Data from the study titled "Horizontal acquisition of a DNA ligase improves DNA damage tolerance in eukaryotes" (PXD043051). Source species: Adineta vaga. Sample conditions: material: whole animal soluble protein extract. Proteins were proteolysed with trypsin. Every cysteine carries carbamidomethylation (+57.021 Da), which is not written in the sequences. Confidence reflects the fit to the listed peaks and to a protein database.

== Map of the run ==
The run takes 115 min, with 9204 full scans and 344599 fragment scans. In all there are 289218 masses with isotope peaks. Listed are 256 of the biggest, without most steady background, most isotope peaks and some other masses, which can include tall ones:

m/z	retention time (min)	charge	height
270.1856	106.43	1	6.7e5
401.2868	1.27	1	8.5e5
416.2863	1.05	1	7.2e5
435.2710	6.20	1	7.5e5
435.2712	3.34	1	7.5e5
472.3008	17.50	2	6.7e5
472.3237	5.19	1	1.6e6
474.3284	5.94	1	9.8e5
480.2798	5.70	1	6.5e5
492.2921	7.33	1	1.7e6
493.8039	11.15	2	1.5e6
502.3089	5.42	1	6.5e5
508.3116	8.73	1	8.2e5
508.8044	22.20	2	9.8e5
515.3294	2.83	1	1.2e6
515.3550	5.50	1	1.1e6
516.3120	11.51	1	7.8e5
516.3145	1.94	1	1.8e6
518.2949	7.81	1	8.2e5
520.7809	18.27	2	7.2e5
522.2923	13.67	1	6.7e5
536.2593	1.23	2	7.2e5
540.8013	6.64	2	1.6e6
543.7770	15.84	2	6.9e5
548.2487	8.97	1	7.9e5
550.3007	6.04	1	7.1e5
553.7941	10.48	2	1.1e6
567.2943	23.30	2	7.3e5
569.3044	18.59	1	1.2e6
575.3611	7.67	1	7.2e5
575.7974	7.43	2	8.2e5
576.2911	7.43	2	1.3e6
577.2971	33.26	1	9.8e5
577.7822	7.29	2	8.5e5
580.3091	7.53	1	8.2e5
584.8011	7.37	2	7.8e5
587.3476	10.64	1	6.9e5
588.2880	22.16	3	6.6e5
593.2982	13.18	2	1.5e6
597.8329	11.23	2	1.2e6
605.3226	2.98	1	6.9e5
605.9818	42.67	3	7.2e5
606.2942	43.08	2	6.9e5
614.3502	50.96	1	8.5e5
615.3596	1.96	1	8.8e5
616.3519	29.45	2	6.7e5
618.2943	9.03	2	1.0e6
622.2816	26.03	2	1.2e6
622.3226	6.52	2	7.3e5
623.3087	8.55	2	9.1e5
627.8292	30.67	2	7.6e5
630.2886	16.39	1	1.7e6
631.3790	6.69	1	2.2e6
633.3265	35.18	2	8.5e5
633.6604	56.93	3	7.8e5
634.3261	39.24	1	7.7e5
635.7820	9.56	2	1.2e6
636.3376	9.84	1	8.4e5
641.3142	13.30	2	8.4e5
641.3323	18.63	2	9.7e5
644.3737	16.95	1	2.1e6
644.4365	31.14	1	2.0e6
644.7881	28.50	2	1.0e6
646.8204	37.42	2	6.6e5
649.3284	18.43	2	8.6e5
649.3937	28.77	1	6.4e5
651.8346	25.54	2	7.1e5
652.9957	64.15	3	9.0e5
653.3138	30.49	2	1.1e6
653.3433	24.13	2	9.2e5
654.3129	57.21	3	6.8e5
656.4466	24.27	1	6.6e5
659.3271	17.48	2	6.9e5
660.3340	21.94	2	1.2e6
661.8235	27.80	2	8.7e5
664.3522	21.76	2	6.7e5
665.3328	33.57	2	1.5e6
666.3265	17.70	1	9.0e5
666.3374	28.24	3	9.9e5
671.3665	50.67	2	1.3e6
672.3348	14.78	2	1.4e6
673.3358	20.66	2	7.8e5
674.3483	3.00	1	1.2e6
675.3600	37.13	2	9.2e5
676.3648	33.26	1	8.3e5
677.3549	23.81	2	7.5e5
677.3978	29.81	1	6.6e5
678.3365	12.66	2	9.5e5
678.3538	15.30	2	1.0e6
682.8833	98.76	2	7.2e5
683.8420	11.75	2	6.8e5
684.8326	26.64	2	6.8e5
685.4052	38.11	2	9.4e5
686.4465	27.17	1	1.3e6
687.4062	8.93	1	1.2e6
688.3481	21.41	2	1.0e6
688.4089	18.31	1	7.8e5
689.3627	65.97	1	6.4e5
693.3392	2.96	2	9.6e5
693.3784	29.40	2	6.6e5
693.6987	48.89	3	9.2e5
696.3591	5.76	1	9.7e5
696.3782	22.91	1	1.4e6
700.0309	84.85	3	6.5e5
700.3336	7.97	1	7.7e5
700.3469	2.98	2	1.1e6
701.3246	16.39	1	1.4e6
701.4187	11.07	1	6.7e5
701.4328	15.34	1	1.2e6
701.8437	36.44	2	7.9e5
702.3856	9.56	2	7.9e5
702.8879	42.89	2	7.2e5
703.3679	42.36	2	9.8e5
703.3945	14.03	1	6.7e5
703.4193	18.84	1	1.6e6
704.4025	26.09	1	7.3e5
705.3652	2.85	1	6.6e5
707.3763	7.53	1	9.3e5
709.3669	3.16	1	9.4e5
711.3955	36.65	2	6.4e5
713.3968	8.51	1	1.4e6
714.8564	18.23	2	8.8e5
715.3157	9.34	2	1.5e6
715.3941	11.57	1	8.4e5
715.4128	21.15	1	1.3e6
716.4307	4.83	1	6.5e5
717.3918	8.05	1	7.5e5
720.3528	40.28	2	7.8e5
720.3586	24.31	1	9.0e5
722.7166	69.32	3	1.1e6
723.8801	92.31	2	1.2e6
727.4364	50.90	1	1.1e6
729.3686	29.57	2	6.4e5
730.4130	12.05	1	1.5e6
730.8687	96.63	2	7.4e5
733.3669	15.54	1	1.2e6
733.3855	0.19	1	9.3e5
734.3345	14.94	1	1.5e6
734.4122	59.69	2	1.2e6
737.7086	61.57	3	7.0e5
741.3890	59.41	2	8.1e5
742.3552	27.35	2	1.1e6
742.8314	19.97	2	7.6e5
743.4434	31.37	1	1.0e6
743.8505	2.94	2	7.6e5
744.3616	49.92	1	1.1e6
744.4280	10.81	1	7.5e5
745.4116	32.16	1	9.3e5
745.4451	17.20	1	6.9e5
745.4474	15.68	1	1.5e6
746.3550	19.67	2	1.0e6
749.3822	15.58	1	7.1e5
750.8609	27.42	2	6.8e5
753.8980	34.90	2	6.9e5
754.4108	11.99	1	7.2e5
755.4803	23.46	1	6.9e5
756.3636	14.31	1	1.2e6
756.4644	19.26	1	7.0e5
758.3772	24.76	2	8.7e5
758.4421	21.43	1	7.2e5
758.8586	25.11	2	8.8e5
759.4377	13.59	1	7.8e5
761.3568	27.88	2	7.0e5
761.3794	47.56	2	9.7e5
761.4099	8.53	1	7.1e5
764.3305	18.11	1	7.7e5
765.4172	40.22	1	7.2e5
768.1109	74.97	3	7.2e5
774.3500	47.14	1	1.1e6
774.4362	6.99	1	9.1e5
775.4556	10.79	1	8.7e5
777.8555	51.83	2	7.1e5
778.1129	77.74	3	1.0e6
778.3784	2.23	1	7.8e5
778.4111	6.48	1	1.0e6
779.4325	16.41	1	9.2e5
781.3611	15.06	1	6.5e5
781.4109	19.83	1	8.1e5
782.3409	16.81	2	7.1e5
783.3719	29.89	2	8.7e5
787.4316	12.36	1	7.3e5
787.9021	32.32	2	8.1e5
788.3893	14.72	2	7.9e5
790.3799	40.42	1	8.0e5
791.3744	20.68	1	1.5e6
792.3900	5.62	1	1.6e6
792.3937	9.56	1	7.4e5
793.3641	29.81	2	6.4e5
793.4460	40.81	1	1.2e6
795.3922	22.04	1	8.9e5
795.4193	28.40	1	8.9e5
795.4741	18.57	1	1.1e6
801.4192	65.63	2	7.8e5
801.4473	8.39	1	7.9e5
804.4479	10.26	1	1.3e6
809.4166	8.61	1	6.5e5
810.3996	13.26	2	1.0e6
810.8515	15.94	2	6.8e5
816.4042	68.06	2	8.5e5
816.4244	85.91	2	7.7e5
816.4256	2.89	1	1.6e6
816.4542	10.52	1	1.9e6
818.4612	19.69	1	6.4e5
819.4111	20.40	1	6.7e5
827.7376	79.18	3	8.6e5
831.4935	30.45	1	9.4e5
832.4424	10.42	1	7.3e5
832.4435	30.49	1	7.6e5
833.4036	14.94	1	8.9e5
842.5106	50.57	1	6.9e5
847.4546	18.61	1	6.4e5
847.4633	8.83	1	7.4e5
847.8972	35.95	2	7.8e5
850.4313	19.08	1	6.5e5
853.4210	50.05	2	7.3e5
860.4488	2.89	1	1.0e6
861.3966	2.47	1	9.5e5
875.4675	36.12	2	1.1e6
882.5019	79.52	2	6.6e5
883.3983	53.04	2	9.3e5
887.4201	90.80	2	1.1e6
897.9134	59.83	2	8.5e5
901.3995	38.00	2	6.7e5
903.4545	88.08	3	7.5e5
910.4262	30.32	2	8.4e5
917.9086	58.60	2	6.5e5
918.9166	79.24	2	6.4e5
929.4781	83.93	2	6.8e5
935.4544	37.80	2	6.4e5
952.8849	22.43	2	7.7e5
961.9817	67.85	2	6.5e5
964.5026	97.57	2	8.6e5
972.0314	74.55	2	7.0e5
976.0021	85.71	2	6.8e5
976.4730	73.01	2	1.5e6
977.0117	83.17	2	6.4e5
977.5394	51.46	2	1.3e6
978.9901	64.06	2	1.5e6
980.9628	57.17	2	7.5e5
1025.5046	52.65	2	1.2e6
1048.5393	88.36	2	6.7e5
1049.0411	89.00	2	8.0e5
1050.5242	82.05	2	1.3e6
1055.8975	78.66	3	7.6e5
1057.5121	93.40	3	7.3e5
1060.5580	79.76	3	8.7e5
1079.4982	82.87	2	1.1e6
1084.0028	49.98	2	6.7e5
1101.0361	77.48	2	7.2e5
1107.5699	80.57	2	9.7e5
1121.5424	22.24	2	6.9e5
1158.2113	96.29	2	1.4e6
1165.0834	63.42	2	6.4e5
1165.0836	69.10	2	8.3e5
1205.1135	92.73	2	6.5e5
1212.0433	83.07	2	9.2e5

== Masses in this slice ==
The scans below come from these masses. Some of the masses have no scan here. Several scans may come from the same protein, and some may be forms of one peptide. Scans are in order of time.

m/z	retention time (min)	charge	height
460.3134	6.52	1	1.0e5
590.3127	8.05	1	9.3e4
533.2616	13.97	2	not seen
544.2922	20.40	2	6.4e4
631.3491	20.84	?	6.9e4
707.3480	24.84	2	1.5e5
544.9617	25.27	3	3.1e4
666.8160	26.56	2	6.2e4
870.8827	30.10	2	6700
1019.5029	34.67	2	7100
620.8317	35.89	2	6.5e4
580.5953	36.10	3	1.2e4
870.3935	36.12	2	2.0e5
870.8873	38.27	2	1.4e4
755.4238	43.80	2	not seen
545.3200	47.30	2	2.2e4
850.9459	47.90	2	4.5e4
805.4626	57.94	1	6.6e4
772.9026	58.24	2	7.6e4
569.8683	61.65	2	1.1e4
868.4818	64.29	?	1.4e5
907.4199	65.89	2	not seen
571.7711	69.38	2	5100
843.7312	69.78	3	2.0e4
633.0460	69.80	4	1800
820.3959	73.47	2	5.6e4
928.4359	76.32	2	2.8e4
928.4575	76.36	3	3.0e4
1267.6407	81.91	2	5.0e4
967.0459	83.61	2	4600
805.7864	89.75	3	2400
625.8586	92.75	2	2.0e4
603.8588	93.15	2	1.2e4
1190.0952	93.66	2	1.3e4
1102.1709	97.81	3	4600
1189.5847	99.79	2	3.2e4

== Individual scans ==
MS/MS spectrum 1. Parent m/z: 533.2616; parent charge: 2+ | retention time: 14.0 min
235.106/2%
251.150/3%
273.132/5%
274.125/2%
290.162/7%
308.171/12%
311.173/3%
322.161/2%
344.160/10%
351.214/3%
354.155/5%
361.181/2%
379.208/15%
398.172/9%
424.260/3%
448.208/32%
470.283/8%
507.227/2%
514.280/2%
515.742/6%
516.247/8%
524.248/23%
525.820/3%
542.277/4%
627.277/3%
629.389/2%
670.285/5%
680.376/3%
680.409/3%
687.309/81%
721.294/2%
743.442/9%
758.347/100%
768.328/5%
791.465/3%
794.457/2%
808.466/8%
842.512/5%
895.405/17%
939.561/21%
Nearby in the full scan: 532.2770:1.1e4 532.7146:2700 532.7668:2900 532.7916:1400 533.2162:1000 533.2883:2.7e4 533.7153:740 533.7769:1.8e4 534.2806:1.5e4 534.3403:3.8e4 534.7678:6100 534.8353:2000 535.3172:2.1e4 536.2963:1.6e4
Fragment annotation:
361.181 → y(3)
524.248 → y(4)
687.309 → y(5)
344.160 → y(5)^2
758.347 → y(6)
895.405 → y(7)
448.208 → y(7)^2
308.171 → b(3)
379.208 → b(4)
542.277 → b(5)
507.227 → y(4)-NH3
670.285 → y(5)-NH3
290.162 → b(3)-H2O
351.214 → a(4)
514.280 → a(5)
235.106 → internal-AY
251.150 → internal-LH
398.172 → internal-AYY
Ranked matches:
- GLHAYYADR | 99%

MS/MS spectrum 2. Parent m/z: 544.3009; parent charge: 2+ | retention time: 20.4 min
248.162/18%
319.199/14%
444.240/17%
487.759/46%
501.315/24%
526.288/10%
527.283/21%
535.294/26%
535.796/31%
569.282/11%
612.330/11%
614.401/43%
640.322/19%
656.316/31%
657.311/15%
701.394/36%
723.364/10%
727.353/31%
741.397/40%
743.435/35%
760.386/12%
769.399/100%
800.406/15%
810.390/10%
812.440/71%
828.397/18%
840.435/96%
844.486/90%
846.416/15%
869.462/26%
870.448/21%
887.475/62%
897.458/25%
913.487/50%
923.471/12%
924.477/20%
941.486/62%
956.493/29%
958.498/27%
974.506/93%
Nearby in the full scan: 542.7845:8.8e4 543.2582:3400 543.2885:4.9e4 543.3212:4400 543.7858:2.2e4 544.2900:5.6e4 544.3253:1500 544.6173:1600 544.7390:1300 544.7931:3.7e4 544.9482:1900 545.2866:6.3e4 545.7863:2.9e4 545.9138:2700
Fragment annotation:
248.162 → y(2)
319.199 → y(3)
701.394 → y(6)
887.475 → y(7)
444.240 → y(7)^2
974.506 → y(8)
487.759 → y(8)^2
769.399 → b(6)
840.435 → b(7)
941.486 → b(8)
527.283 → y(5)-H2O
869.462 → y(7)-H2O
870.448 → y(7)-NH3
956.493 → y(8)-H2O
923.471 → b(8)-H2O
812.440 → a(7)
913.487 → a(8)
535.294 → precursor-H2O^2
569.282 → internal-WRPE
535.796 → precursor-H2O^2+i
Ranked matches:
- LSWRPEATK | 95%

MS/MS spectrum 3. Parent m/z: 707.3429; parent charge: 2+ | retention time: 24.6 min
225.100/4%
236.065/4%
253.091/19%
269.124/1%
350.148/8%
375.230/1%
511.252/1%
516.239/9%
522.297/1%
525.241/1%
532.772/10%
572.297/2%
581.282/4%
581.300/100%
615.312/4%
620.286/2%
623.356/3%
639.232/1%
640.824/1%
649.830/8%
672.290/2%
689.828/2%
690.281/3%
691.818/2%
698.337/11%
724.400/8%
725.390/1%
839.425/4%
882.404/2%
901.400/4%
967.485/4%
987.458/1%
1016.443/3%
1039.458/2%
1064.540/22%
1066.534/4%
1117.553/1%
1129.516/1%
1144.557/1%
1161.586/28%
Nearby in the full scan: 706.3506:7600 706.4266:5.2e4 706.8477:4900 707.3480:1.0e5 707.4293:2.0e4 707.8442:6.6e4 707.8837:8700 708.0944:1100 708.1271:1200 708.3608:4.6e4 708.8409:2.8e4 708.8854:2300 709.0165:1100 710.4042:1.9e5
Fragment annotation:
375.230 → y(3)
522.297 → y(4)
623.356 → y(5)
724.400 → y(6)
839.425 → y(7)
967.485 → y(8)
1064.540 → y(9)
532.772 → y(9)^2
1161.586 → y(10)
581.300 → y(10)^2
649.830 → y(11)^2
253.091 → b(2)
350.148 → b(3)
690.281 → b(6)
1039.458 → b(9)
620.286 → b(11)^2
1144.557 → y(10)-NH3
572.297 → y(10)-H2O^2
640.824 → y(11)-H2O^2
225.100 → a(2)
698.337 → precursor-H2O^2
Ranked matches:
- DHPPQDTTFVTR | 99%

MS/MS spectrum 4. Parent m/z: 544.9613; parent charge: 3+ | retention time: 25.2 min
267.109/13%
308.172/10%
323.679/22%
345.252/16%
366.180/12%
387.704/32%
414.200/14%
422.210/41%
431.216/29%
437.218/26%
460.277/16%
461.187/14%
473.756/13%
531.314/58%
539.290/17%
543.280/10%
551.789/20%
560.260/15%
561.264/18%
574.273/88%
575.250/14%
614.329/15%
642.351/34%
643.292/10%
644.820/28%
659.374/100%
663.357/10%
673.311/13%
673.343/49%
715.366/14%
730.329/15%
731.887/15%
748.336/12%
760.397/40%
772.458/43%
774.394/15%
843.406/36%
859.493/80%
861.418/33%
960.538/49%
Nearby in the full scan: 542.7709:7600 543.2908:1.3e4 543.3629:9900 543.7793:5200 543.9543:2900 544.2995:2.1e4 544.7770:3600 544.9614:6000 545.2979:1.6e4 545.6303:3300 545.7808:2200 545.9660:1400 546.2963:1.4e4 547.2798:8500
Fragment annotation: none
Ranked matches: no confident match

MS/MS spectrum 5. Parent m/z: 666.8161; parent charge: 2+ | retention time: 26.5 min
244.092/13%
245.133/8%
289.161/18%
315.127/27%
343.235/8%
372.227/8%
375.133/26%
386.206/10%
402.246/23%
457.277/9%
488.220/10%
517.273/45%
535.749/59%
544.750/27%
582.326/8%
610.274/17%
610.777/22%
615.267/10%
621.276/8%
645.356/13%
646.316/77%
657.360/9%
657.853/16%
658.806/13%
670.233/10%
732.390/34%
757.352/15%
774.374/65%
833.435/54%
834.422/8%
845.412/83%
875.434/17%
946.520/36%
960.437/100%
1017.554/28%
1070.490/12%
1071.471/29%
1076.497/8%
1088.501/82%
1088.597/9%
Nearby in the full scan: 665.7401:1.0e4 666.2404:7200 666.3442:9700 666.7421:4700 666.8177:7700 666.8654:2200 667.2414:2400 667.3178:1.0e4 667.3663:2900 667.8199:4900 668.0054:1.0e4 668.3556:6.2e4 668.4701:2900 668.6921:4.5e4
Fragment annotation:
289.161 → y(2)
402.246 → y(3)
517.273 → y(4)
646.316 → y(5)
774.374 → y(6)
845.412 → y(7)
960.437 → y(8)
1088.501 → y(9)
544.750 → y(9)^2
610.274 → y(10)^2
245.133 → b(2)
488.220 → b(4)
757.352 → y(6)-NH3
1070.490 → y(9)-H2O
1071.471 → y(9)-NH3
535.749 → y(9)-H2O^2
244.092 → internal-QD
315.127 → internal-QDA
375.133 → internal-MQD
610.777 → y(10)^2+i
Ranked matches:
- LMQDAQEDINR | 99%

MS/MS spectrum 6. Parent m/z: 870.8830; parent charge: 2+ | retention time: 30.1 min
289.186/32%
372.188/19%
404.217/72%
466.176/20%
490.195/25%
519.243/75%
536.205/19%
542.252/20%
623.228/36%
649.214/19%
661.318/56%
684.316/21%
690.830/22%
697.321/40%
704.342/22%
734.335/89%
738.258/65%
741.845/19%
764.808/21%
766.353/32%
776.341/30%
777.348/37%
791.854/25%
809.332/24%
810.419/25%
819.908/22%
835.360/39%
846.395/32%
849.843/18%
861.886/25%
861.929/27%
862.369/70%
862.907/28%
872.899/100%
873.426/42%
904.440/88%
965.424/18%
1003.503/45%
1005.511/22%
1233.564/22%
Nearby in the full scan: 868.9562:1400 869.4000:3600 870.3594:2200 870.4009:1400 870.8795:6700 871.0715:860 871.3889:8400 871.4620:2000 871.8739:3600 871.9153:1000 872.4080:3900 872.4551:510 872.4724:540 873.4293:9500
Fragment annotation:
289.186 → y(3)
404.217 → y(4)
519.243 → y(5)
1003.503 → y(10)
1233.564 → y(12)
690.830 → y(13)^2
734.335 → y(14)^2
791.854 → y(15)^2
835.360 → y(16)^2
623.228 → b(6)
738.258 → b(7)
490.195 → b(5)-H2O
861.886 → precursor-H2O^2
862.369 → precursor-NH3^2
Ranked matches:
- ASDSFDDAKDAVN(+0.98)DAAK | 98%

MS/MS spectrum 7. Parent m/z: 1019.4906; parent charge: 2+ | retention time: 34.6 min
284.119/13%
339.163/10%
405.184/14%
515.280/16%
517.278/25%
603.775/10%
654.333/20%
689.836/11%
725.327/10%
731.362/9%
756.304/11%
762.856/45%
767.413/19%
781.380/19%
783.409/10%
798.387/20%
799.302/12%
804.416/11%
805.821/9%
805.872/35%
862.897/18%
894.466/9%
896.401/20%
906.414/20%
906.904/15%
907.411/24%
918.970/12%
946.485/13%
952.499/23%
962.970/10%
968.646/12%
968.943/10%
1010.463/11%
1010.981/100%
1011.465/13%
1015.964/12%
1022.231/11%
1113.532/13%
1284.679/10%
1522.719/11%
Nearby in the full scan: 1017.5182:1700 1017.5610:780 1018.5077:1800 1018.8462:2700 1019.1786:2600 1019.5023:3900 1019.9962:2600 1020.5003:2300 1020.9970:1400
Fragment annotation:
517.278 → y(4)
654.333 → y(5)
767.413 → y(6)
952.499 → y(8)
805.872 → y(14)^2
862.897 → y(15)^2
906.414 → y(16)^2
515.280 → b(5)
798.387 → b(8)
781.380 → b(8)-NH3
1010.981 → precursor-NH3^2
Ranked matches:
- IISNSPADQCGQLHINDR | 99%

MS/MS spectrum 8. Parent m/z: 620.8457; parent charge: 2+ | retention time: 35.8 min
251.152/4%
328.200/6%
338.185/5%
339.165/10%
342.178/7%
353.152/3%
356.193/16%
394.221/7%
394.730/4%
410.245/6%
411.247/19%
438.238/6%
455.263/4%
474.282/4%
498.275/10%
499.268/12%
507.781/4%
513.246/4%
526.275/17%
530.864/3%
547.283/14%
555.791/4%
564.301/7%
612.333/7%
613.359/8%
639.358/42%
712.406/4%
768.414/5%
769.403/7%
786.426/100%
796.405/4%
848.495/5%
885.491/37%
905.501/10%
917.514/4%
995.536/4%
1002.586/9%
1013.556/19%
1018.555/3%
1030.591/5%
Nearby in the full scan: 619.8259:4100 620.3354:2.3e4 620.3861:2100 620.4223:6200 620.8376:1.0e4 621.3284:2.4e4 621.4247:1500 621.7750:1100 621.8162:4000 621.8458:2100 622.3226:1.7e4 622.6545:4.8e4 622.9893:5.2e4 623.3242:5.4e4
Fragment annotation:
411.247 → y(3)
526.275 → y(4)
639.358 → y(5)
786.426 → y(6)
885.491 → y(7)
1013.556 → y(8)
564.301 → y(9)^2
356.193 → b(3)
455.263 → b(4)
394.221 → y(3)-NH3
768.414 → y(6)-H2O
769.403 → y(6)-NH3
995.536 → y(8)-H2O
498.275 → y(8)-H2O^2
555.791 → y(9)-NH3^2
338.185 → b(3)-H2O
339.165 → b(3)-NH3
438.238 → b(4)-NH3
328.200 → a(3)
612.333 → precursor-NH3^2
342.178 → internal-NQV
513.246 → internal-FLDH
Ranked matches:
- LNQVFLDHVR | 99%

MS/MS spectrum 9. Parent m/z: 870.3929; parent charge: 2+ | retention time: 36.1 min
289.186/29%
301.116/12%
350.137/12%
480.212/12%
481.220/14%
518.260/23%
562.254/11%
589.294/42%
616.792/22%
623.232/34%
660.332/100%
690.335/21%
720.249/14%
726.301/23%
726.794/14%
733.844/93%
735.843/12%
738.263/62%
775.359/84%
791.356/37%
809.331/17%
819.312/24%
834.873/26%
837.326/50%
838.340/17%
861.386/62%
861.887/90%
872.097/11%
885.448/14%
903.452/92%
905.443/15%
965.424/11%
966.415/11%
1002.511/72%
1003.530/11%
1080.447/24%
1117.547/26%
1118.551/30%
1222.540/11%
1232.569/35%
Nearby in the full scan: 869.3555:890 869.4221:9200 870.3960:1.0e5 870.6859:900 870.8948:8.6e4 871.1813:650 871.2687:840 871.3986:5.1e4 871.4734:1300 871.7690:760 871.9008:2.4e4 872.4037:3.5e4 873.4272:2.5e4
Against scan 6, this peptide measures about 0.98 Da lighter. Shared peaks include scan 6's b(6), b(7) and y(3). Moved by the same mass, divided by the ion's charge: scan 6's y(5) to 518.260, y(10) to 1002.511, y(12) to 1232.569, y(13)^2 to 690.335, y(14)^2 to 733.844.
Fragment annotation:
289.186 → y(3)
518.260 → y(5)
1002.511 → y(10)
1117.547 → y(11)
1232.569 → y(12)
616.792 → y(12)^2
690.335 → y(13)^2
733.844 → y(14)^2
791.356 → y(15)^2
834.873 → y(16)^2
623.232 → b(6)
738.263 → b(7)
1222.540 → b(12)
726.301 → b(14)^2
720.249 → b(7)-H2O
861.386 → precursor-H2O^2
861.887 → precursor-NH3^2
301.116 → internal-NDA
350.137 → internal-DSF
1118.551 → y(11)+i
Ranked matches:
- ASDSFDDAKDAVNDAAK | 99%

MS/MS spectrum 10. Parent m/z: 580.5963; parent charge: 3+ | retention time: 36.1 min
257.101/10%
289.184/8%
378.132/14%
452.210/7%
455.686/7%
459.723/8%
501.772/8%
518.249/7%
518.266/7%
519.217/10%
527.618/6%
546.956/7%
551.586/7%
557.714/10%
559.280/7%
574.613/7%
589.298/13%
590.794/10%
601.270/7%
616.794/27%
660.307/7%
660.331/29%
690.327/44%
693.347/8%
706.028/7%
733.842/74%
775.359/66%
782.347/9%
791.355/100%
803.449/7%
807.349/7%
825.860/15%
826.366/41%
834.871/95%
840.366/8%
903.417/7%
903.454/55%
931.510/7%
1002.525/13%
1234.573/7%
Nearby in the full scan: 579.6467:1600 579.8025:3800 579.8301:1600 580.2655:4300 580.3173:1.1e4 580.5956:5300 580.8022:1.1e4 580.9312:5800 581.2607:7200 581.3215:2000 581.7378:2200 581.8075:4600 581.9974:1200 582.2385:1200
The same neutral mass as scan 9, at another charge and at about the same time. The peaks in common include scan 9's y(3), y(10), y(12)^2, y(13)^2, y(14)^2, y(15)^2 and y(16)^2.
Fragment annotation:
289.184 → y(3)
1002.525 → y(10)
501.772 → y(10)^2
559.280 → y(11)^2
616.794 → y(12)^2
690.327 → y(13)^2
733.842 → y(14)^2
791.355 → y(15)^2
834.871 → y(16)^2
782.347 → y(15)-H2O^2
825.860 → y(16)-H2O^2
826.366 → y(16)-NH3^2
378.132 → internal-FDD
Ranked matches:
- ASDSFDDAKDAVNDAAK | 98%

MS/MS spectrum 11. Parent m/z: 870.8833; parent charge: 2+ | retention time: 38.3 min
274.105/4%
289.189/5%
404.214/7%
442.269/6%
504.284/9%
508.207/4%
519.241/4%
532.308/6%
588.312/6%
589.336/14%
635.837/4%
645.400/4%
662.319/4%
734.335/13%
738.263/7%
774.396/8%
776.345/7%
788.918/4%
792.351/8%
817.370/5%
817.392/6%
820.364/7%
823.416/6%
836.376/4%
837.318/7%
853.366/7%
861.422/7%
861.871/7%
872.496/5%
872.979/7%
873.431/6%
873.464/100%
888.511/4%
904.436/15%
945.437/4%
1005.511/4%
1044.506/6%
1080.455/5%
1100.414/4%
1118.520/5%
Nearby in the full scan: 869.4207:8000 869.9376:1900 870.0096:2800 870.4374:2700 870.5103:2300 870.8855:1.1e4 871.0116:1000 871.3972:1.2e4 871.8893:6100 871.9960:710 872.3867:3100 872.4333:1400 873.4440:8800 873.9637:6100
Same precursor as scan 6, but 8 min later. The peaks in common include scan 6's b(7), y(3), y(4), y(5) and y(14)^2.
Fragment annotation:
289.189 → y(3)
404.214 → y(4)
519.241 → y(5)
1118.520 → y(11)
734.335 → y(14)^2
274.105 → b(3)
508.207 → b(5)
738.263 → b(7)
861.871 → precursor-H2O^2
Ranked matches:
- ASDSFDDAKDAVN(+0.98)DAAK | 90%

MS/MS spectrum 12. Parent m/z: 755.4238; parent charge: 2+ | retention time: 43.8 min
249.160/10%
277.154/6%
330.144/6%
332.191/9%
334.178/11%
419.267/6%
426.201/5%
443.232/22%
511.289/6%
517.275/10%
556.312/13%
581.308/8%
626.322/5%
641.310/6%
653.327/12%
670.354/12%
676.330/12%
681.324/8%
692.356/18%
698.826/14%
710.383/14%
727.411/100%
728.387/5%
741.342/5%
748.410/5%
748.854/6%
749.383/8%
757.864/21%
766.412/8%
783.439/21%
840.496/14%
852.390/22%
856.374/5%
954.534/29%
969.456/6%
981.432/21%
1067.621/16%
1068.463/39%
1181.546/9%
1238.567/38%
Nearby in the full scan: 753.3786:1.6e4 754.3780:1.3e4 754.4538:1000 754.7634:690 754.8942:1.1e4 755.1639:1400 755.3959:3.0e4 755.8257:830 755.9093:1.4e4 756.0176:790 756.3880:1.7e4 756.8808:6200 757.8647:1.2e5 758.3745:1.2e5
Fragment annotation:
517.275 → y(4)
727.411 → y(6)
840.496 → y(7)
954.534 → y(8)
1067.621 → y(9)
443.232 → b(4)
556.312 → b(5)
670.354 → b(6)
783.439 → b(7)
710.383 → y(6)-NH3
426.201 → b(4)-NH3
653.327 → b(6)-NH3
766.412 → b(7)-NH3
330.144 → internal-SNQ
581.308 → internal-PINQQ
Ranked matches:
- LSNQLNIPINQQK | 90%

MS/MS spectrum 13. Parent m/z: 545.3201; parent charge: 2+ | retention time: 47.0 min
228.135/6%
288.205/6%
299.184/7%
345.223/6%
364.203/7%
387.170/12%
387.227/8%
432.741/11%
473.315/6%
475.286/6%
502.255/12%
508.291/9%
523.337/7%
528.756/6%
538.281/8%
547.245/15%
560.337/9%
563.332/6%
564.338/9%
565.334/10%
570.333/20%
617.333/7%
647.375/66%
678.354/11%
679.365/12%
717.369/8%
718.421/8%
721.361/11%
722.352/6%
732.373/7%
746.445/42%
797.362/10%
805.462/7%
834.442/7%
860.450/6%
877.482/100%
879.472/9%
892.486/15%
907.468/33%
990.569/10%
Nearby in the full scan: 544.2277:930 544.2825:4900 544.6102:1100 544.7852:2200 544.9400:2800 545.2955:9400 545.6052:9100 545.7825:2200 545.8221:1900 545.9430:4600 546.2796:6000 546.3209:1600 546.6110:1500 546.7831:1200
Fragment annotation:
473.315 → y(4)
560.337 → y(5)
647.375 → y(6)
746.445 → y(7)
877.482 → y(8)
990.569 → y(9)
617.333 → b(6)
860.450 → y(8)-NH3
228.135 → internal-LN
387.227 → internal-SSVL
Ranked matches:
- VIMVSSVLNK | 99%

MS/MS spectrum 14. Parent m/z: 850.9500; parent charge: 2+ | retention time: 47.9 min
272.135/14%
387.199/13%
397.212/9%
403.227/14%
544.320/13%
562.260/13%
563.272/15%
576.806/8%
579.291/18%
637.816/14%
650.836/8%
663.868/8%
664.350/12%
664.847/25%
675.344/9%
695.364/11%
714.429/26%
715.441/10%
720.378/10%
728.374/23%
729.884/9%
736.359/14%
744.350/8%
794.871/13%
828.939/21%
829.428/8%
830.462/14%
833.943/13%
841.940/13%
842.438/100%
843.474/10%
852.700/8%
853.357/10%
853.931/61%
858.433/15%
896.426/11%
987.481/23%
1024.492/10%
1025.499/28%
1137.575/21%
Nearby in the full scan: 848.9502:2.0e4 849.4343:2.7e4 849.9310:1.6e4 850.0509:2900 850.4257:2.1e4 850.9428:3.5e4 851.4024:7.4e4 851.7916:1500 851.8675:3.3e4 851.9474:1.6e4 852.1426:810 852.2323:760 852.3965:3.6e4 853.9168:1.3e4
Fragment annotation:
544.320 → y(5)
714.429 → y(7)
843.474 → y(8)
387.199 → b(3)
858.433 → b(7)
987.481 → b(8)
579.291 → b(10)^2
272.135 → y(2)-NH3
841.940 → precursor-H2O^2
842.438 → precursor-NH3^2
Ranked matches:
- RTEQISE(+14.02)EVAAAINR | 25%
- RTE(+14.02)QISEEVAAAINR | 5%
- R(+14.02)TEQISEEVAAAINR | 5%
The peaks do not settle the modification site.

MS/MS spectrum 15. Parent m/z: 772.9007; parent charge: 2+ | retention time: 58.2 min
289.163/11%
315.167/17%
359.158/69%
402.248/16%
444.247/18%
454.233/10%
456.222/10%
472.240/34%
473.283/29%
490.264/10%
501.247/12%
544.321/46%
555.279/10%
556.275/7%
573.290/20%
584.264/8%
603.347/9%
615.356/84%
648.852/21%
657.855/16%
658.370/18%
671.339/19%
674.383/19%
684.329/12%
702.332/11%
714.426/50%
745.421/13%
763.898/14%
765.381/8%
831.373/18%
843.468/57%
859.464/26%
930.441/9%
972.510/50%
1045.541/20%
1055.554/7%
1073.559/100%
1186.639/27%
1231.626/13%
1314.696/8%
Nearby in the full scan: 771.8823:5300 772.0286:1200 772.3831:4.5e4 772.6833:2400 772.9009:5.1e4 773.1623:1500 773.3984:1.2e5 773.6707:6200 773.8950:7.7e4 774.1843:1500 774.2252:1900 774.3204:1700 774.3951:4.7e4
Fragment annotation: none
Ranked matches: no confident match

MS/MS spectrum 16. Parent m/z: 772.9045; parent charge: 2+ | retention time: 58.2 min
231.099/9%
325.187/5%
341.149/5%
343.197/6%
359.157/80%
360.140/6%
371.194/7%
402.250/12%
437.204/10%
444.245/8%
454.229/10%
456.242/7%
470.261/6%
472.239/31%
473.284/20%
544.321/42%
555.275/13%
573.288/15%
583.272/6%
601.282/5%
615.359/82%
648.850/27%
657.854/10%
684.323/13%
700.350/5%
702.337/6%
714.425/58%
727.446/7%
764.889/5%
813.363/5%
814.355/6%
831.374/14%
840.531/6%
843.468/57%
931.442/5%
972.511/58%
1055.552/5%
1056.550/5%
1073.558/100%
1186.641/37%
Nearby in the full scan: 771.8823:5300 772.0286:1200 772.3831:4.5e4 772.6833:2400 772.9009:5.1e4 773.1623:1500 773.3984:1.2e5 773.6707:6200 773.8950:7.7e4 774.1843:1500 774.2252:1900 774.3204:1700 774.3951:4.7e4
Fragment annotation: none
Ranked matches: no confident match

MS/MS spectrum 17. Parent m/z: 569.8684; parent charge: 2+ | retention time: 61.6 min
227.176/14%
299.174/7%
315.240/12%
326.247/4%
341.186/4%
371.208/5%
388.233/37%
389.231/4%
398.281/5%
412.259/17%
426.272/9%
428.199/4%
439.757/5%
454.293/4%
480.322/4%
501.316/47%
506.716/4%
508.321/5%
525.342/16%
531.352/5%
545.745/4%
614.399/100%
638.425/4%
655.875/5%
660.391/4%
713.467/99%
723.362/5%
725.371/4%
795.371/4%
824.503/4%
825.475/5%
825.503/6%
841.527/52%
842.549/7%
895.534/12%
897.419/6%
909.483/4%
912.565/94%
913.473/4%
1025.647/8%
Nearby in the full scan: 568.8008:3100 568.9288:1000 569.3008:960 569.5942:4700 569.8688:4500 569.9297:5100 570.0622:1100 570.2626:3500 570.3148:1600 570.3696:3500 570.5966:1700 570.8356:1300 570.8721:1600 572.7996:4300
Fragment annotation:
388.233 → y(4)
501.316 → y(5)
614.399 → y(6)
713.467 → y(7)
841.527 → y(8)
912.565 → y(9)
1025.647 → y(10)
227.176 → b(2)
426.272 → b(4)
525.342 → b(5)
638.425 → b(6)
371.208 → y(4)-NH3
824.503 → y(8)-NH3
895.534 → y(9)-NH3
299.174 → internal-AQV
326.247 → internal-VII
412.259 → internal-LAQV
Ranked matches:
- LLAQVIIGGVR | 99%

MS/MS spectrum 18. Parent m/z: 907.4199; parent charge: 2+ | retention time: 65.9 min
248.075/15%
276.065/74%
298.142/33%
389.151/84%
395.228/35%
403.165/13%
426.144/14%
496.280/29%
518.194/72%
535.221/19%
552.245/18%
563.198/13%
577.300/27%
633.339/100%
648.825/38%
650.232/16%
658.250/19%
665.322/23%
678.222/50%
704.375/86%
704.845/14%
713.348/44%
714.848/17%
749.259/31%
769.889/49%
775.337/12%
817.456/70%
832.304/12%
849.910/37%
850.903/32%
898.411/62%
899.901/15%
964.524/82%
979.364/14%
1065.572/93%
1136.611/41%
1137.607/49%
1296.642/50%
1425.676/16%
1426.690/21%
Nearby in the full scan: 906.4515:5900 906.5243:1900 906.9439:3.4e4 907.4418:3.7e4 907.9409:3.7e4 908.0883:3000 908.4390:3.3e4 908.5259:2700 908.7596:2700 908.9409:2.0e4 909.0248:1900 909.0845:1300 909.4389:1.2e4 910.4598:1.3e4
Fragment annotation:
395.228 → y(3)
496.280 → y(4)
633.339 → y(5)
704.375 → y(6)
817.456 → y(7)
964.524 → y(8)
1065.572 → y(9)
1136.611 → y(10)
1296.642 → y(11)
648.825 → y(11)^2
1425.676 → y(12)
713.348 → y(12)^2
769.889 → y(13)^2
849.910 → y(14)^2
276.065 → b(2)
389.151 → b(3)
518.194 → b(4)
678.222 → b(5)
749.259 → b(6)
832.304 → b(7)-H2O
979.364 → b(8)-H2O
248.075 → a(2)
650.232 → a(5)
898.411 → precursor-H2O^2
403.165 → internal-CIE
563.198 → internal-CIEC
1137.607 → y(10)+i
1426.690 → y(12)+i
Ranked matches:
- DCIECATFLAHTFTK | 99%

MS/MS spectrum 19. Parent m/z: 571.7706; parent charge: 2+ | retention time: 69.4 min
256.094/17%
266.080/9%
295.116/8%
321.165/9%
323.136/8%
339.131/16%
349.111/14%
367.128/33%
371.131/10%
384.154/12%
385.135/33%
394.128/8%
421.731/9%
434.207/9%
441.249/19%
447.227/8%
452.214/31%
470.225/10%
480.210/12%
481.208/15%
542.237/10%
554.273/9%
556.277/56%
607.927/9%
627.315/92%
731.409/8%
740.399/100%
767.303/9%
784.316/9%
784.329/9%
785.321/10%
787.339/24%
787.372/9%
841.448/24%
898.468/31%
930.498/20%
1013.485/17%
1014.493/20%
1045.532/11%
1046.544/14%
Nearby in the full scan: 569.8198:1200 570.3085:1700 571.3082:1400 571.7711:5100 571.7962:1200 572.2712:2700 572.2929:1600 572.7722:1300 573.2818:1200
Fragment annotation:
441.249 → y(3)
556.277 → y(4)
627.315 → y(5)
740.399 → y(6)
841.448 → y(7)
898.468 → y(8)
385.135 → b(4)-H2O
447.227 → internal-LADF
481.208 → internal-ADFF
Ranked matches:
- EDGTLADFFK | 99%

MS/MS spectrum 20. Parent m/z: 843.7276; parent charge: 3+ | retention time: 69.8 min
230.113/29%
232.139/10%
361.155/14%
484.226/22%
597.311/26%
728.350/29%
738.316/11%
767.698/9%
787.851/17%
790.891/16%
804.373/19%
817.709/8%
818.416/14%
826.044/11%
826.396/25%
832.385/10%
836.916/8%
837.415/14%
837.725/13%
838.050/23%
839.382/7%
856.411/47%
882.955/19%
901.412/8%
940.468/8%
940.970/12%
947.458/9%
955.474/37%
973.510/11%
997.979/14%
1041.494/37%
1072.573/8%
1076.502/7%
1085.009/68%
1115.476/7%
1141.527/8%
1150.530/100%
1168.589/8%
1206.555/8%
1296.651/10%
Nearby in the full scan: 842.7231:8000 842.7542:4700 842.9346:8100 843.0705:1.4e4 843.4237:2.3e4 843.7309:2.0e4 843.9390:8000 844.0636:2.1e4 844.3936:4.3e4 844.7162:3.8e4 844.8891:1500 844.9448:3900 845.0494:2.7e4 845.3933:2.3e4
Fragment annotation:
232.139 → y(2)
484.226 → y(4)
597.311 → y(5)
728.350 → y(6)
856.411 → y(7)
955.474 → y(8)
1168.589 → y(10)
1296.651 → y(11)
790.891 → y(13)^2
882.955 → y(15)^2
940.468 → y(16)^2
997.979 → y(17)^2
1041.494 → y(18)^2
1085.009 → y(19)^2
1150.530 → y(20)^2
230.113 → b(2)
361.155 → b(3)
738.316 → b(13)^2
787.851 → b(14)^2
901.412 → b(16)^2
839.382 → y(7)-NH3
1076.502 → y(19)-NH3^2
1141.527 → y(20)-H2O^2
837.725 → precursor-H2O^3
838.050 → precursor-NH3^3
940.970 → y(16)^2+i
Ranked matches:
- TQMSSDDLAHFQNVVQMIHDGR | 99%

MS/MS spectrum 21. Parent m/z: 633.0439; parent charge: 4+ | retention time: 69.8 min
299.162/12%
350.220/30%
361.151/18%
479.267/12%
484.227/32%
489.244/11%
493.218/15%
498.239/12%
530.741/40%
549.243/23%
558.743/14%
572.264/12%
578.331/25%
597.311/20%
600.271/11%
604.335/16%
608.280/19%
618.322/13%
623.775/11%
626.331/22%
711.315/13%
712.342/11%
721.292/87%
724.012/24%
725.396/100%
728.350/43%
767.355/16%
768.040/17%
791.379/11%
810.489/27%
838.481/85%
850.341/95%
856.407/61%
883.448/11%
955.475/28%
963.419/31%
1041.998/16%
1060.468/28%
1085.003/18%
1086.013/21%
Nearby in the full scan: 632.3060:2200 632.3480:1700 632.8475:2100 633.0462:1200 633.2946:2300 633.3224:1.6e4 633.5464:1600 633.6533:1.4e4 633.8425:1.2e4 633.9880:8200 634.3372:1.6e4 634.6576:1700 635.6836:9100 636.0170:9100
The same neutral mass as scan 20, in a different charge state and at about the same time. Shared peaks include that scan's b(3), y(4), y(5), y(6), y(7), y(8) and y(19)^2.
Fragment annotation:
484.227 → y(4)
597.311 → y(5)
299.162 → y(5)^2
728.350 → y(6)
856.407 → y(7)
955.475 → y(8)
1085.003 → y(19)^2
767.355 → y(20)^3
361.151 → b(3)
711.315 → y(6)-NH3
489.244 → internal-FQNV
Ranked matches:
- TQMSSDDLAHFQNVVQMIHDGR | 90%

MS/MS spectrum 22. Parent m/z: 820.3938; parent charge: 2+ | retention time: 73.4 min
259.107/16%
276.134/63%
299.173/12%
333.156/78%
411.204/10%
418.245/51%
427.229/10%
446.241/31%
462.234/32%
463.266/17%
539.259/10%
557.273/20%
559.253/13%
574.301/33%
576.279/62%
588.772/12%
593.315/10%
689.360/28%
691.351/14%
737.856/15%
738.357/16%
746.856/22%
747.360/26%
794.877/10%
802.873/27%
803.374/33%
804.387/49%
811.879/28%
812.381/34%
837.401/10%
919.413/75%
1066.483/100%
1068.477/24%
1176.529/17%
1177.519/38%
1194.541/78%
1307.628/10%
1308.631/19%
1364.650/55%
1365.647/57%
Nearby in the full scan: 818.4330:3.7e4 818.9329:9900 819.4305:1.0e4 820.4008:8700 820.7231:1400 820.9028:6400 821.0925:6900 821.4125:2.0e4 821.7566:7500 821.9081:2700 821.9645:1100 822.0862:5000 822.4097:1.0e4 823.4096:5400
Fragment annotation:
462.234 → y(3)
576.279 → y(4)
689.360 → y(5)
804.387 → y(6)
1194.541 → y(9)
1307.628 → y(10)
746.856 → y(12)^2
276.134 → b(2)
333.156 → b(3)
446.241 → b(4)
559.253 → y(4)-NH3
1176.529 → y(9)-H2O
1177.519 → y(9)-NH3
588.772 → y(9)-H2O^2
737.856 → y(12)-H2O^2
259.107 → b(2)-NH3
418.245 → a(4)
811.879 → precursor-NH3^2
299.173 → internal-QGI
738.357 → y(12)-H2O^2+i
747.360 → y(12)^2+i
812.381 → precursor-NH3^2+i
Ranked matches:
- FQGINFEDINWEK | 99%

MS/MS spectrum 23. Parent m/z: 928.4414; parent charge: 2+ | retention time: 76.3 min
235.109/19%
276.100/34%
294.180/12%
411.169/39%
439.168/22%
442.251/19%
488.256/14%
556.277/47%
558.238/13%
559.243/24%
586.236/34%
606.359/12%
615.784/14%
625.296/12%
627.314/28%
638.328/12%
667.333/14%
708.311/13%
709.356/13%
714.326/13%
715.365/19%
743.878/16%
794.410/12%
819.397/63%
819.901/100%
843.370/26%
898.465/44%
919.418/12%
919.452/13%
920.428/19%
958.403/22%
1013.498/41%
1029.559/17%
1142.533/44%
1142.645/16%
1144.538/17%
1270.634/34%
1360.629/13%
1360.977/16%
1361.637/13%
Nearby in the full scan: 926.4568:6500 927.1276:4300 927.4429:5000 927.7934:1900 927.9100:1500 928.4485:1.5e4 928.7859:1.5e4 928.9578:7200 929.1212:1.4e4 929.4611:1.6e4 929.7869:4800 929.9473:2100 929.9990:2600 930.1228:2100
Compared with scan 19, this peptide measures about 713.34 Da heavier. Shared peaks include scan 19's y(4), y(5) and y(8).
Fragment annotation:
294.180 → y(2)
556.277 → y(4)
627.314 → y(5)
898.465 → y(8)
1013.498 → y(9)
1142.533 → y(10)
1270.634 → y(11)
709.356 → y(12)^2
819.397 → y(14)^2
276.100 → b(3)
439.168 → b(4)
586.236 → b(5)
714.326 → b(6)
843.370 → b(7)
958.403 → b(8)
708.311 → b(13)^2
411.169 → a(4)
558.238 → a(5)
919.418 → precursor-H2O^2
819.901 → y(14)^2+i
Ranked matches:
- AM(+15.99)GYFKEDGTLADFFK | 99%

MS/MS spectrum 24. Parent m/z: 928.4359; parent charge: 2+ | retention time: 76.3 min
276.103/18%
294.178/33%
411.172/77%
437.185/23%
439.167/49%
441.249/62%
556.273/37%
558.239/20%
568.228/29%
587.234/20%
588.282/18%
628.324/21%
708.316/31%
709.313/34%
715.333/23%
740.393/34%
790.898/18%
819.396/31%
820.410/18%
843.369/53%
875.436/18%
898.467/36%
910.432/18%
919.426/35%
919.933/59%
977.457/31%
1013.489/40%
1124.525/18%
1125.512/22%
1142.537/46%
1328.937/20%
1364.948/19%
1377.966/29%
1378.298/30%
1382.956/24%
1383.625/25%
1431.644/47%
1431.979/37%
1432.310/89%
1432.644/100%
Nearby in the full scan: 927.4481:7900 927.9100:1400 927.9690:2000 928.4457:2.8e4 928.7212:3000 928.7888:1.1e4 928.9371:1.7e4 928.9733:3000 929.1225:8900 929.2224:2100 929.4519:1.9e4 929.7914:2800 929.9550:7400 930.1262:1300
The same precursor as scan 23 and at about the same time. Recurring here: scan 23's b(7), b(13)^2, y(2), y(4), y(8), y(9), y(10) and y(14)^2.
Fragment annotation:
294.178 → y(2)
441.249 → y(3)
556.273 → y(4)
740.393 → y(6)
898.467 → y(8)
1013.489 → y(9)
1142.537 → y(10)
790.898 → y(13)^2
819.396 → y(14)^2
276.103 → b(3)
439.167 → b(4)
843.369 → b(7)
708.316 → b(13)^2
1124.525 → y(10)-H2O
1125.512 → y(10)-NH3
568.228 → b(5)-H2O
411.172 → a(4)
919.426 → precursor-H2O^2
919.933 → precursor-NH3^2
Ranked matches:
- AM(+15.99)GYFKEDGTLADFFK | 99%

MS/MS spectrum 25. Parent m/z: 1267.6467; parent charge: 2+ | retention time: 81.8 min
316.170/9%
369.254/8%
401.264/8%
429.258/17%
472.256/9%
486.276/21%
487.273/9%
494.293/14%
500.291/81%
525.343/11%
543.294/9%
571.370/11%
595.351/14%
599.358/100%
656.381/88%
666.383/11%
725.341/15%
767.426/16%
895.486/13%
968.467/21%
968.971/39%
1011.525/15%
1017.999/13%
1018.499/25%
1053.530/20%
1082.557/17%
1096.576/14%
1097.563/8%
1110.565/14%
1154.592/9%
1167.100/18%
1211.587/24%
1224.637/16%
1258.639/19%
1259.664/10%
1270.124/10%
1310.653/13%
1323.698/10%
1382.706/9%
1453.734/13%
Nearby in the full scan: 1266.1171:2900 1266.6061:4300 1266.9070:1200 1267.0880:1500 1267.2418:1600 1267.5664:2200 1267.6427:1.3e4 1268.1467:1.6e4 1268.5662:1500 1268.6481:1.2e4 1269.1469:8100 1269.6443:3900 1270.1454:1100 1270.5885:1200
Fragment annotation: none
Ranked matches: none found

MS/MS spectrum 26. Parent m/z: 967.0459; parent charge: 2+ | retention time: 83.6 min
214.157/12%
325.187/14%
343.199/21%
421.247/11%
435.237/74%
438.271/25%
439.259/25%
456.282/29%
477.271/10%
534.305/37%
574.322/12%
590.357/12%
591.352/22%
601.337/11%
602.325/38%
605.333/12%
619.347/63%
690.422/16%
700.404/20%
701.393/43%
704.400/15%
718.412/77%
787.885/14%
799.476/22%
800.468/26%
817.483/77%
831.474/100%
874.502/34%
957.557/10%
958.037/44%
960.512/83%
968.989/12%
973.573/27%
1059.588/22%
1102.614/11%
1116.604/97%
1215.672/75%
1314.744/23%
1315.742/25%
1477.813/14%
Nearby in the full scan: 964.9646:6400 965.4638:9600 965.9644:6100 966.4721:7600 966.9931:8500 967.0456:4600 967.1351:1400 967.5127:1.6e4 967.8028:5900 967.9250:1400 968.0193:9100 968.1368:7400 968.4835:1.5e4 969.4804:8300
Fragment annotation:
435.237 → y(3)
534.305 → y(4)
831.474 → y(7)
960.512 → y(8)
1059.588 → y(9)
1116.604 → y(10)
1215.672 → y(11)
1314.744 → y(12)
1477.813 → y(13)
343.199 → b(3)
456.282 → b(4)
619.347 → b(5)
718.412 → b(6)
817.483 → b(7)
874.502 → b(8)
973.573 → b(9)
1102.614 → b(10)
325.187 → b(3)-H2O
438.271 → b(4)-H2O
439.259 → b(4)-NH3
601.337 → b(5)-H2O
602.325 → b(5)-NH3
700.404 → b(6)-H2O
701.393 → b(6)-NH3
799.476 → b(7)-H2O
800.468 → b(7)-NH3
214.157 → a(2)
591.352 → a(5)
690.422 → a(6)
958.037 → precursor-H2O^2
477.271 → internal-TLYV
1315.742 → y(12)+i
Ranked matches:
- QITLYVVGVEPSIVPYR | 99%

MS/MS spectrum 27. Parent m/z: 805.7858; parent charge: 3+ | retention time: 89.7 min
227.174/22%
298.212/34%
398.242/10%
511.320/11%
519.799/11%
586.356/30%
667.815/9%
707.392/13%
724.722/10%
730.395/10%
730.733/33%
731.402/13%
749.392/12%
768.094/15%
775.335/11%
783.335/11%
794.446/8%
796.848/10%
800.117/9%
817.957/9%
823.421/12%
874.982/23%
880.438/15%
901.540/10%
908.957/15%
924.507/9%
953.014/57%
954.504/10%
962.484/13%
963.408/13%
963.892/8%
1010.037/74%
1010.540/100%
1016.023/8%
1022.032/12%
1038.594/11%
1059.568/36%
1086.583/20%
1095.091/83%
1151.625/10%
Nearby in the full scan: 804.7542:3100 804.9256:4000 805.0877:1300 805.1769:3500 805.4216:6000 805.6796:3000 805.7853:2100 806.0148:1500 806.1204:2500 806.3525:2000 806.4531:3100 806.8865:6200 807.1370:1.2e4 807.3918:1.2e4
Fragment annotation:
901.540 → y(8)
1038.594 → y(9)
519.799 → y(9)^2
874.982 → y(15)^2
924.507 → y(16)^2
953.014 → y(17)^2
1010.037 → y(18)^2
1059.568 → y(19)^2
1095.091 → y(20)^2
730.395 → y(20)^3
1151.625 → y(21)^2
768.094 → y(21)^3
227.174 → b(2)
298.212 → b(3)
511.320 → b(5)
1022.032 → b(19)^2
1086.583 → y(20)-NH3^2
749.392 → b(14)-NH3^2
800.117 → precursor-NH3^3
398.242 → internal-LAVN
1010.540 → y(18)^2+i
Ranked matches:
- ILAVNGVDLTHMLHTDVVNLIK | 90%

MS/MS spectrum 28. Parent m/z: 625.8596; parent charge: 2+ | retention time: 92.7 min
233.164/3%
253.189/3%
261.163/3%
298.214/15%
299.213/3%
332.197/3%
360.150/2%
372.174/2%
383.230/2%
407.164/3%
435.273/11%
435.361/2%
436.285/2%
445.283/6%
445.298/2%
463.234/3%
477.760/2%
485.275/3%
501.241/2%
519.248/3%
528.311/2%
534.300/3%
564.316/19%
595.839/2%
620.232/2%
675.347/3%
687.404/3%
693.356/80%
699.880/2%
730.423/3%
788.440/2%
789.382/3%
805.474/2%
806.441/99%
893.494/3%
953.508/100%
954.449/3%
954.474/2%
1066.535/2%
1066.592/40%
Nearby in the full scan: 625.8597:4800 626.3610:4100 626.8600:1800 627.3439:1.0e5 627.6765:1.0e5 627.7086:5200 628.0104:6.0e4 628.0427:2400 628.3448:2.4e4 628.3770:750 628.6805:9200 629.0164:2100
Fragment annotation:
435.273 → y(3)
564.316 → y(4)
693.356 → y(5)
806.441 → y(6)
953.508 → y(7)
1066.592 → y(8)
298.214 → b(3)
445.283 → b(4)
687.404 → b(6)
675.347 → y(5)-H2O
788.440 → y(6)-H2O
372.174 → internal-IEE
519.248 → internal-FIEE
Ranked matches:
- ALLFIEEFLR | 50%
- ALIFIEEFLR | 50%
Leucine and isoleucine cannot be told apart here.

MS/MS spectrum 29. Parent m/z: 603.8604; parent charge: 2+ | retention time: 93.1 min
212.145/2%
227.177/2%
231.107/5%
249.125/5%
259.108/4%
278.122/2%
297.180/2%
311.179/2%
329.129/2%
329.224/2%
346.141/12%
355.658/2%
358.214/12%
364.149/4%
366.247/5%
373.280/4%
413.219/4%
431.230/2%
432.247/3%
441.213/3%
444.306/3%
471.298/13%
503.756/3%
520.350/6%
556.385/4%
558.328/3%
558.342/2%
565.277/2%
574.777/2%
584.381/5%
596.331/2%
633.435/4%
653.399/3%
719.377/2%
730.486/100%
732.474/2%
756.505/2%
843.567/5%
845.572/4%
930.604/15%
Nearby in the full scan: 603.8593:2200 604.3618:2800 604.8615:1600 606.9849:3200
Fragment annotation:
373.280 → y(3)
520.350 → y(4)
633.435 → y(5)
730.486 → y(6)
843.567 → y(7)
930.604 → y(8)
364.149 → b(3)
259.108 → b(2)-H2O
346.141 → b(3)-H2O
249.125 → a(2)
227.177 → internal-IL
358.214 → internal-PLF
471.298 → internal-IPLF
584.381 → internal-PLFIL
Ranked matches:
- EFSIPLFILK | 95%

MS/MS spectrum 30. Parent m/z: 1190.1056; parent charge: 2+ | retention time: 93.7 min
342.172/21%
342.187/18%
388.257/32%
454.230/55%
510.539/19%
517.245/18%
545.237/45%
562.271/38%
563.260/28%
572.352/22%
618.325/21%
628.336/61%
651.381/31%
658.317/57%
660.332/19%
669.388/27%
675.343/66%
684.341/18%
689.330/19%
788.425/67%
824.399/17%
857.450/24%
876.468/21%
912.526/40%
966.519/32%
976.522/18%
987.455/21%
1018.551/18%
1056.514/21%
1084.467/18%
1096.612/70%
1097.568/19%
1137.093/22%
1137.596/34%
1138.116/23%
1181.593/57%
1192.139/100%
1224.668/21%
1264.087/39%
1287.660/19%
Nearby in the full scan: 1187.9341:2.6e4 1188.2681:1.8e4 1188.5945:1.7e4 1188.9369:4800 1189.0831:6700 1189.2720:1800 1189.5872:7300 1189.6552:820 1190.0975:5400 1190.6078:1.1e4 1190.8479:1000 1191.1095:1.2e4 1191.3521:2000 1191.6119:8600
Fragment annotation:
454.230 → y(4)
1097.568 → y(18)^2
562.271 → b(5)
675.343 → b(6)
788.425 → b(7)
976.522 → b(9)
545.237 → b(5)-NH3
658.317 → b(6)-NH3
857.450 → b(8)-H2O
1181.593 → precursor-NH3^2
Ranked matches:
- QGYNVILSTPWYLNYISYGK | 90%

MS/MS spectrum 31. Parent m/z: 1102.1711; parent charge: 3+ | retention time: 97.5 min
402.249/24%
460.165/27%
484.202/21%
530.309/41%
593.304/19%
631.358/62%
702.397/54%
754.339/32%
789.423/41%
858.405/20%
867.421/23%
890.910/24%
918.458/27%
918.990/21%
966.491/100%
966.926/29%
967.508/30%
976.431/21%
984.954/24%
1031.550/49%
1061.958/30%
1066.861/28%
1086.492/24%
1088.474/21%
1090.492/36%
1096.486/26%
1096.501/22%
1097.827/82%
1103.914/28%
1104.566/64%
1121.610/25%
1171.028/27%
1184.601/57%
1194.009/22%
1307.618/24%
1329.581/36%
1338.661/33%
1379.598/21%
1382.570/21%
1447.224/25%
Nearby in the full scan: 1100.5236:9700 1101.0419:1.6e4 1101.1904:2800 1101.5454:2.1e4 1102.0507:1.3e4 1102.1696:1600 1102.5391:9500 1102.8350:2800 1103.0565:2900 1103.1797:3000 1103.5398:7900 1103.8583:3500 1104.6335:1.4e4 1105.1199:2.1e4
Fragment annotation: none
Ranked matches: no peptide assigned

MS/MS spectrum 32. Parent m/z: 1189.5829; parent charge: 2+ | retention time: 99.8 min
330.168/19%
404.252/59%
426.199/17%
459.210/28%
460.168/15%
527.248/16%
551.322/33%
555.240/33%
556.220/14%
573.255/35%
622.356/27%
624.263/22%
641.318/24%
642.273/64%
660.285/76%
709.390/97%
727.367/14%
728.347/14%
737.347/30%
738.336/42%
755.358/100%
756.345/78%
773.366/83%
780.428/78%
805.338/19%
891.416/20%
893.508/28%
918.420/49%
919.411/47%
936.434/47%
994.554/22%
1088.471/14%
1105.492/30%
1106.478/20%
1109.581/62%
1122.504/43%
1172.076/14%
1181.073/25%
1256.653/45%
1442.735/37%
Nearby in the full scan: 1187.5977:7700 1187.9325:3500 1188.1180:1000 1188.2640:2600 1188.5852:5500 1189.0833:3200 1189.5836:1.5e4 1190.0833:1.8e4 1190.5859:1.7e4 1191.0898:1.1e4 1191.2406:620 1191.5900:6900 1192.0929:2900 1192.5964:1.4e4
Fragment annotation:
404.252 → y(4)
551.322 → y(5)
622.356 → y(6)
709.390 → y(7)
780.428 → y(8)
893.508 → y(9)
330.168 → b(3)
459.210 → b(4)
573.255 → b(5)
555.240 → b(5)-H2O
Ranked matches:
- SIEENNAYWFDILASAFSVAK as its M+3 isotope | 45%
- SIEENN(+0.98)AYWFDILASAFSVAK as its M+2 isotope | 40%
The extra dalton could be deamidation or an isotope peak.

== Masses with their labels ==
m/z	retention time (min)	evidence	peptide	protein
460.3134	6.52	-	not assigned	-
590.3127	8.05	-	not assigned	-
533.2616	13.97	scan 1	GLHAYYADR	beta-N-acetylhexosaminidase (A0A813RBD5)
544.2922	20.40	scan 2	LSWRPEATK	VWFA domain-containing protein (A0A813Y965)
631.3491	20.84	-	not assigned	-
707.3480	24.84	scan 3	DHPPQDTTFVTR	VWFA domain-containing protein (A0A813Y965)
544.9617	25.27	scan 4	not assigned	-
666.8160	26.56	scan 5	LMQDAQEDINR	VWFA domain-containing protein (A0A813Y965)
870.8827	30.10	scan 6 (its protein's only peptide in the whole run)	ASDSFDDAKDAVN(+0.98)DAAK	Uncharacterized protein (A0A814VKR4) (rests on one peptide)
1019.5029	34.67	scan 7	IISNSPADQCGQLHINDR	Uncharacterized protein (A0A815LH31)
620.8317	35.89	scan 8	LNQVFLDHVR	N-acetyltransferase domain-containing protein (A0A819S3H2)
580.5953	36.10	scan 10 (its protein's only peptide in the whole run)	ASDSFDDAKDAVNDAAK	Uncharacterized protein (A0A814VKR4) (rests on one peptide)
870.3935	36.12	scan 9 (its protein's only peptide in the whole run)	ASDSFDDAKDAVNDAAK	Uncharacterized protein (A0A814VKR4) (rests on one peptide)
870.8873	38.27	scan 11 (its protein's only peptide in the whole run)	ASDSFDDAKDAVN(+0.98)DAAK	Uncharacterized protein (A0A814VKR4) (rests on one peptide)
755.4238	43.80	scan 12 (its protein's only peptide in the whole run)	LSNQLNIPINQQK	Ubiquitin-like domain-containing protein (A0A818ZD24) (rests on one peptide)
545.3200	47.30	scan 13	VIMVSSVLNK	Uncharacterized protein (A0A819FE68)
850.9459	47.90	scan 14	RTEQISE(+14.02)EVAAAINR (only a guess)	a variant or close relative of Uncharacterized protein (A0A816EK59), if the peptide is right
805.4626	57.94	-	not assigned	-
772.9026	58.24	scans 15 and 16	not assigned	-
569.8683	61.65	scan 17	LLAQVIIGGVR	VWFA domain-containing protein (A0A813Y965)
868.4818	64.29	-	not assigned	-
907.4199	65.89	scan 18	DCIECATFLAHTFTK	N-acetyltransferase domain-containing protein (A0A819S3H2)
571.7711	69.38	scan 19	EDGTLADFFK	Uncharacterized protein (A0A819FE68)
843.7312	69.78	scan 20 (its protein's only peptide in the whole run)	TQMSSDDLAHFQNVVQMIHDGR	Prohormone-4 (A0A814ZU19) (rests on one peptide)
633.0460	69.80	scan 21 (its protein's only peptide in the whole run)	TQMSSDDLAHFQNVVQMIHDGR	Prohormone-4 (A0A814ZU19) (rests on one peptide)
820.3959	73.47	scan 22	FQGINFEDINWEK	Uncharacterized protein (A0A819FE68)
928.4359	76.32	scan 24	AM(+15.99)GYFKEDGTLADFFK	Uncharacterized protein (A0A819FE68)
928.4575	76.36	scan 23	AM(+15.99)GYFKEDGTLADFFK	Uncharacterized protein (A0A819FE68)
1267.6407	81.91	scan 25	not assigned	-
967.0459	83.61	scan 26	QITLYVVGVEPSIVPYR	VWFA domain-containing protein (A0A813Y965)
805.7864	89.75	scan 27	ILAVNGVDLTHMLHTDVVNLIK	Uncharacterized protein (A0A815LH31)
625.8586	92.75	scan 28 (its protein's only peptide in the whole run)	ALLFIEEFLR (I or L uncertain)	Glycolipid transfer protein domain-containing protein (A0A814RTG9) (rests on one peptide)
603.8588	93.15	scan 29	EFSIPLFILK	Uncharacterized protein (A0A815LH31)
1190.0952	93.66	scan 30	QGYNVILSTPWYLNYISYGK	beta-N-acetylhexosaminidase (A0A813RBD5)
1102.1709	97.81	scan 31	not assigned	-
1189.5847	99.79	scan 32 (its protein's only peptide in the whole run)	SIEENNAYWFDILASAFSVAK as its M+3 isotope (uncertain)	Prohormone-4 (A0A814ZU19) (rests on one peptide)

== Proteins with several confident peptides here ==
- Scans 1 and 30: 2 peptides of beta-N-acetylhexosaminidase (EDS130_LOCUS3761, A0A813RBD5, Adineta ricciae). These scans cover residues 974-982 and 1034-1053 of its 1227 residues.
- Scans 2, 3, 5, 17 and 26: 5 peptides of VWFA domain-containing protein (EDS130_LOCUS8788, A0A813Y965, Adineta ricciae). These scans cover residues 70-81, 121-129, 171-187, 209-219 and 227-237 of its 390 residues.
- Scans 7, 27 and 29: 3 peptides of Uncharacterized protein (EDS130_LOCUS36437, A0A815LH31, Adineta ricciae). These scans cover residues 931-970 and 1106-1115 of its 1206 residues.
- Scans 8 and 18: 2 peptides of N-acetyltransferase domain-containing protein (IZO911_LOCUS25238, A0A819S3H2, Adineta steineri). These scans cover residues 20-34 and 157-166 of its 230 residues.
- Scans 13, 19, 22, 23 and 24: 4 peptides of Uncharacterized protein (OKA104_LOCUS22236, A0A819FE68, Adineta steineri). These scans cover residues 156-178 and 234-249 of its 317 residues.
- Scans 20, 21 and 32: 2 peptides of Prohormone-4 (BJG266_LOCUS5818, A0A814ZU19, Adineta steineri). These scans cover residues 152-172 and 181-202 of its 233 residues.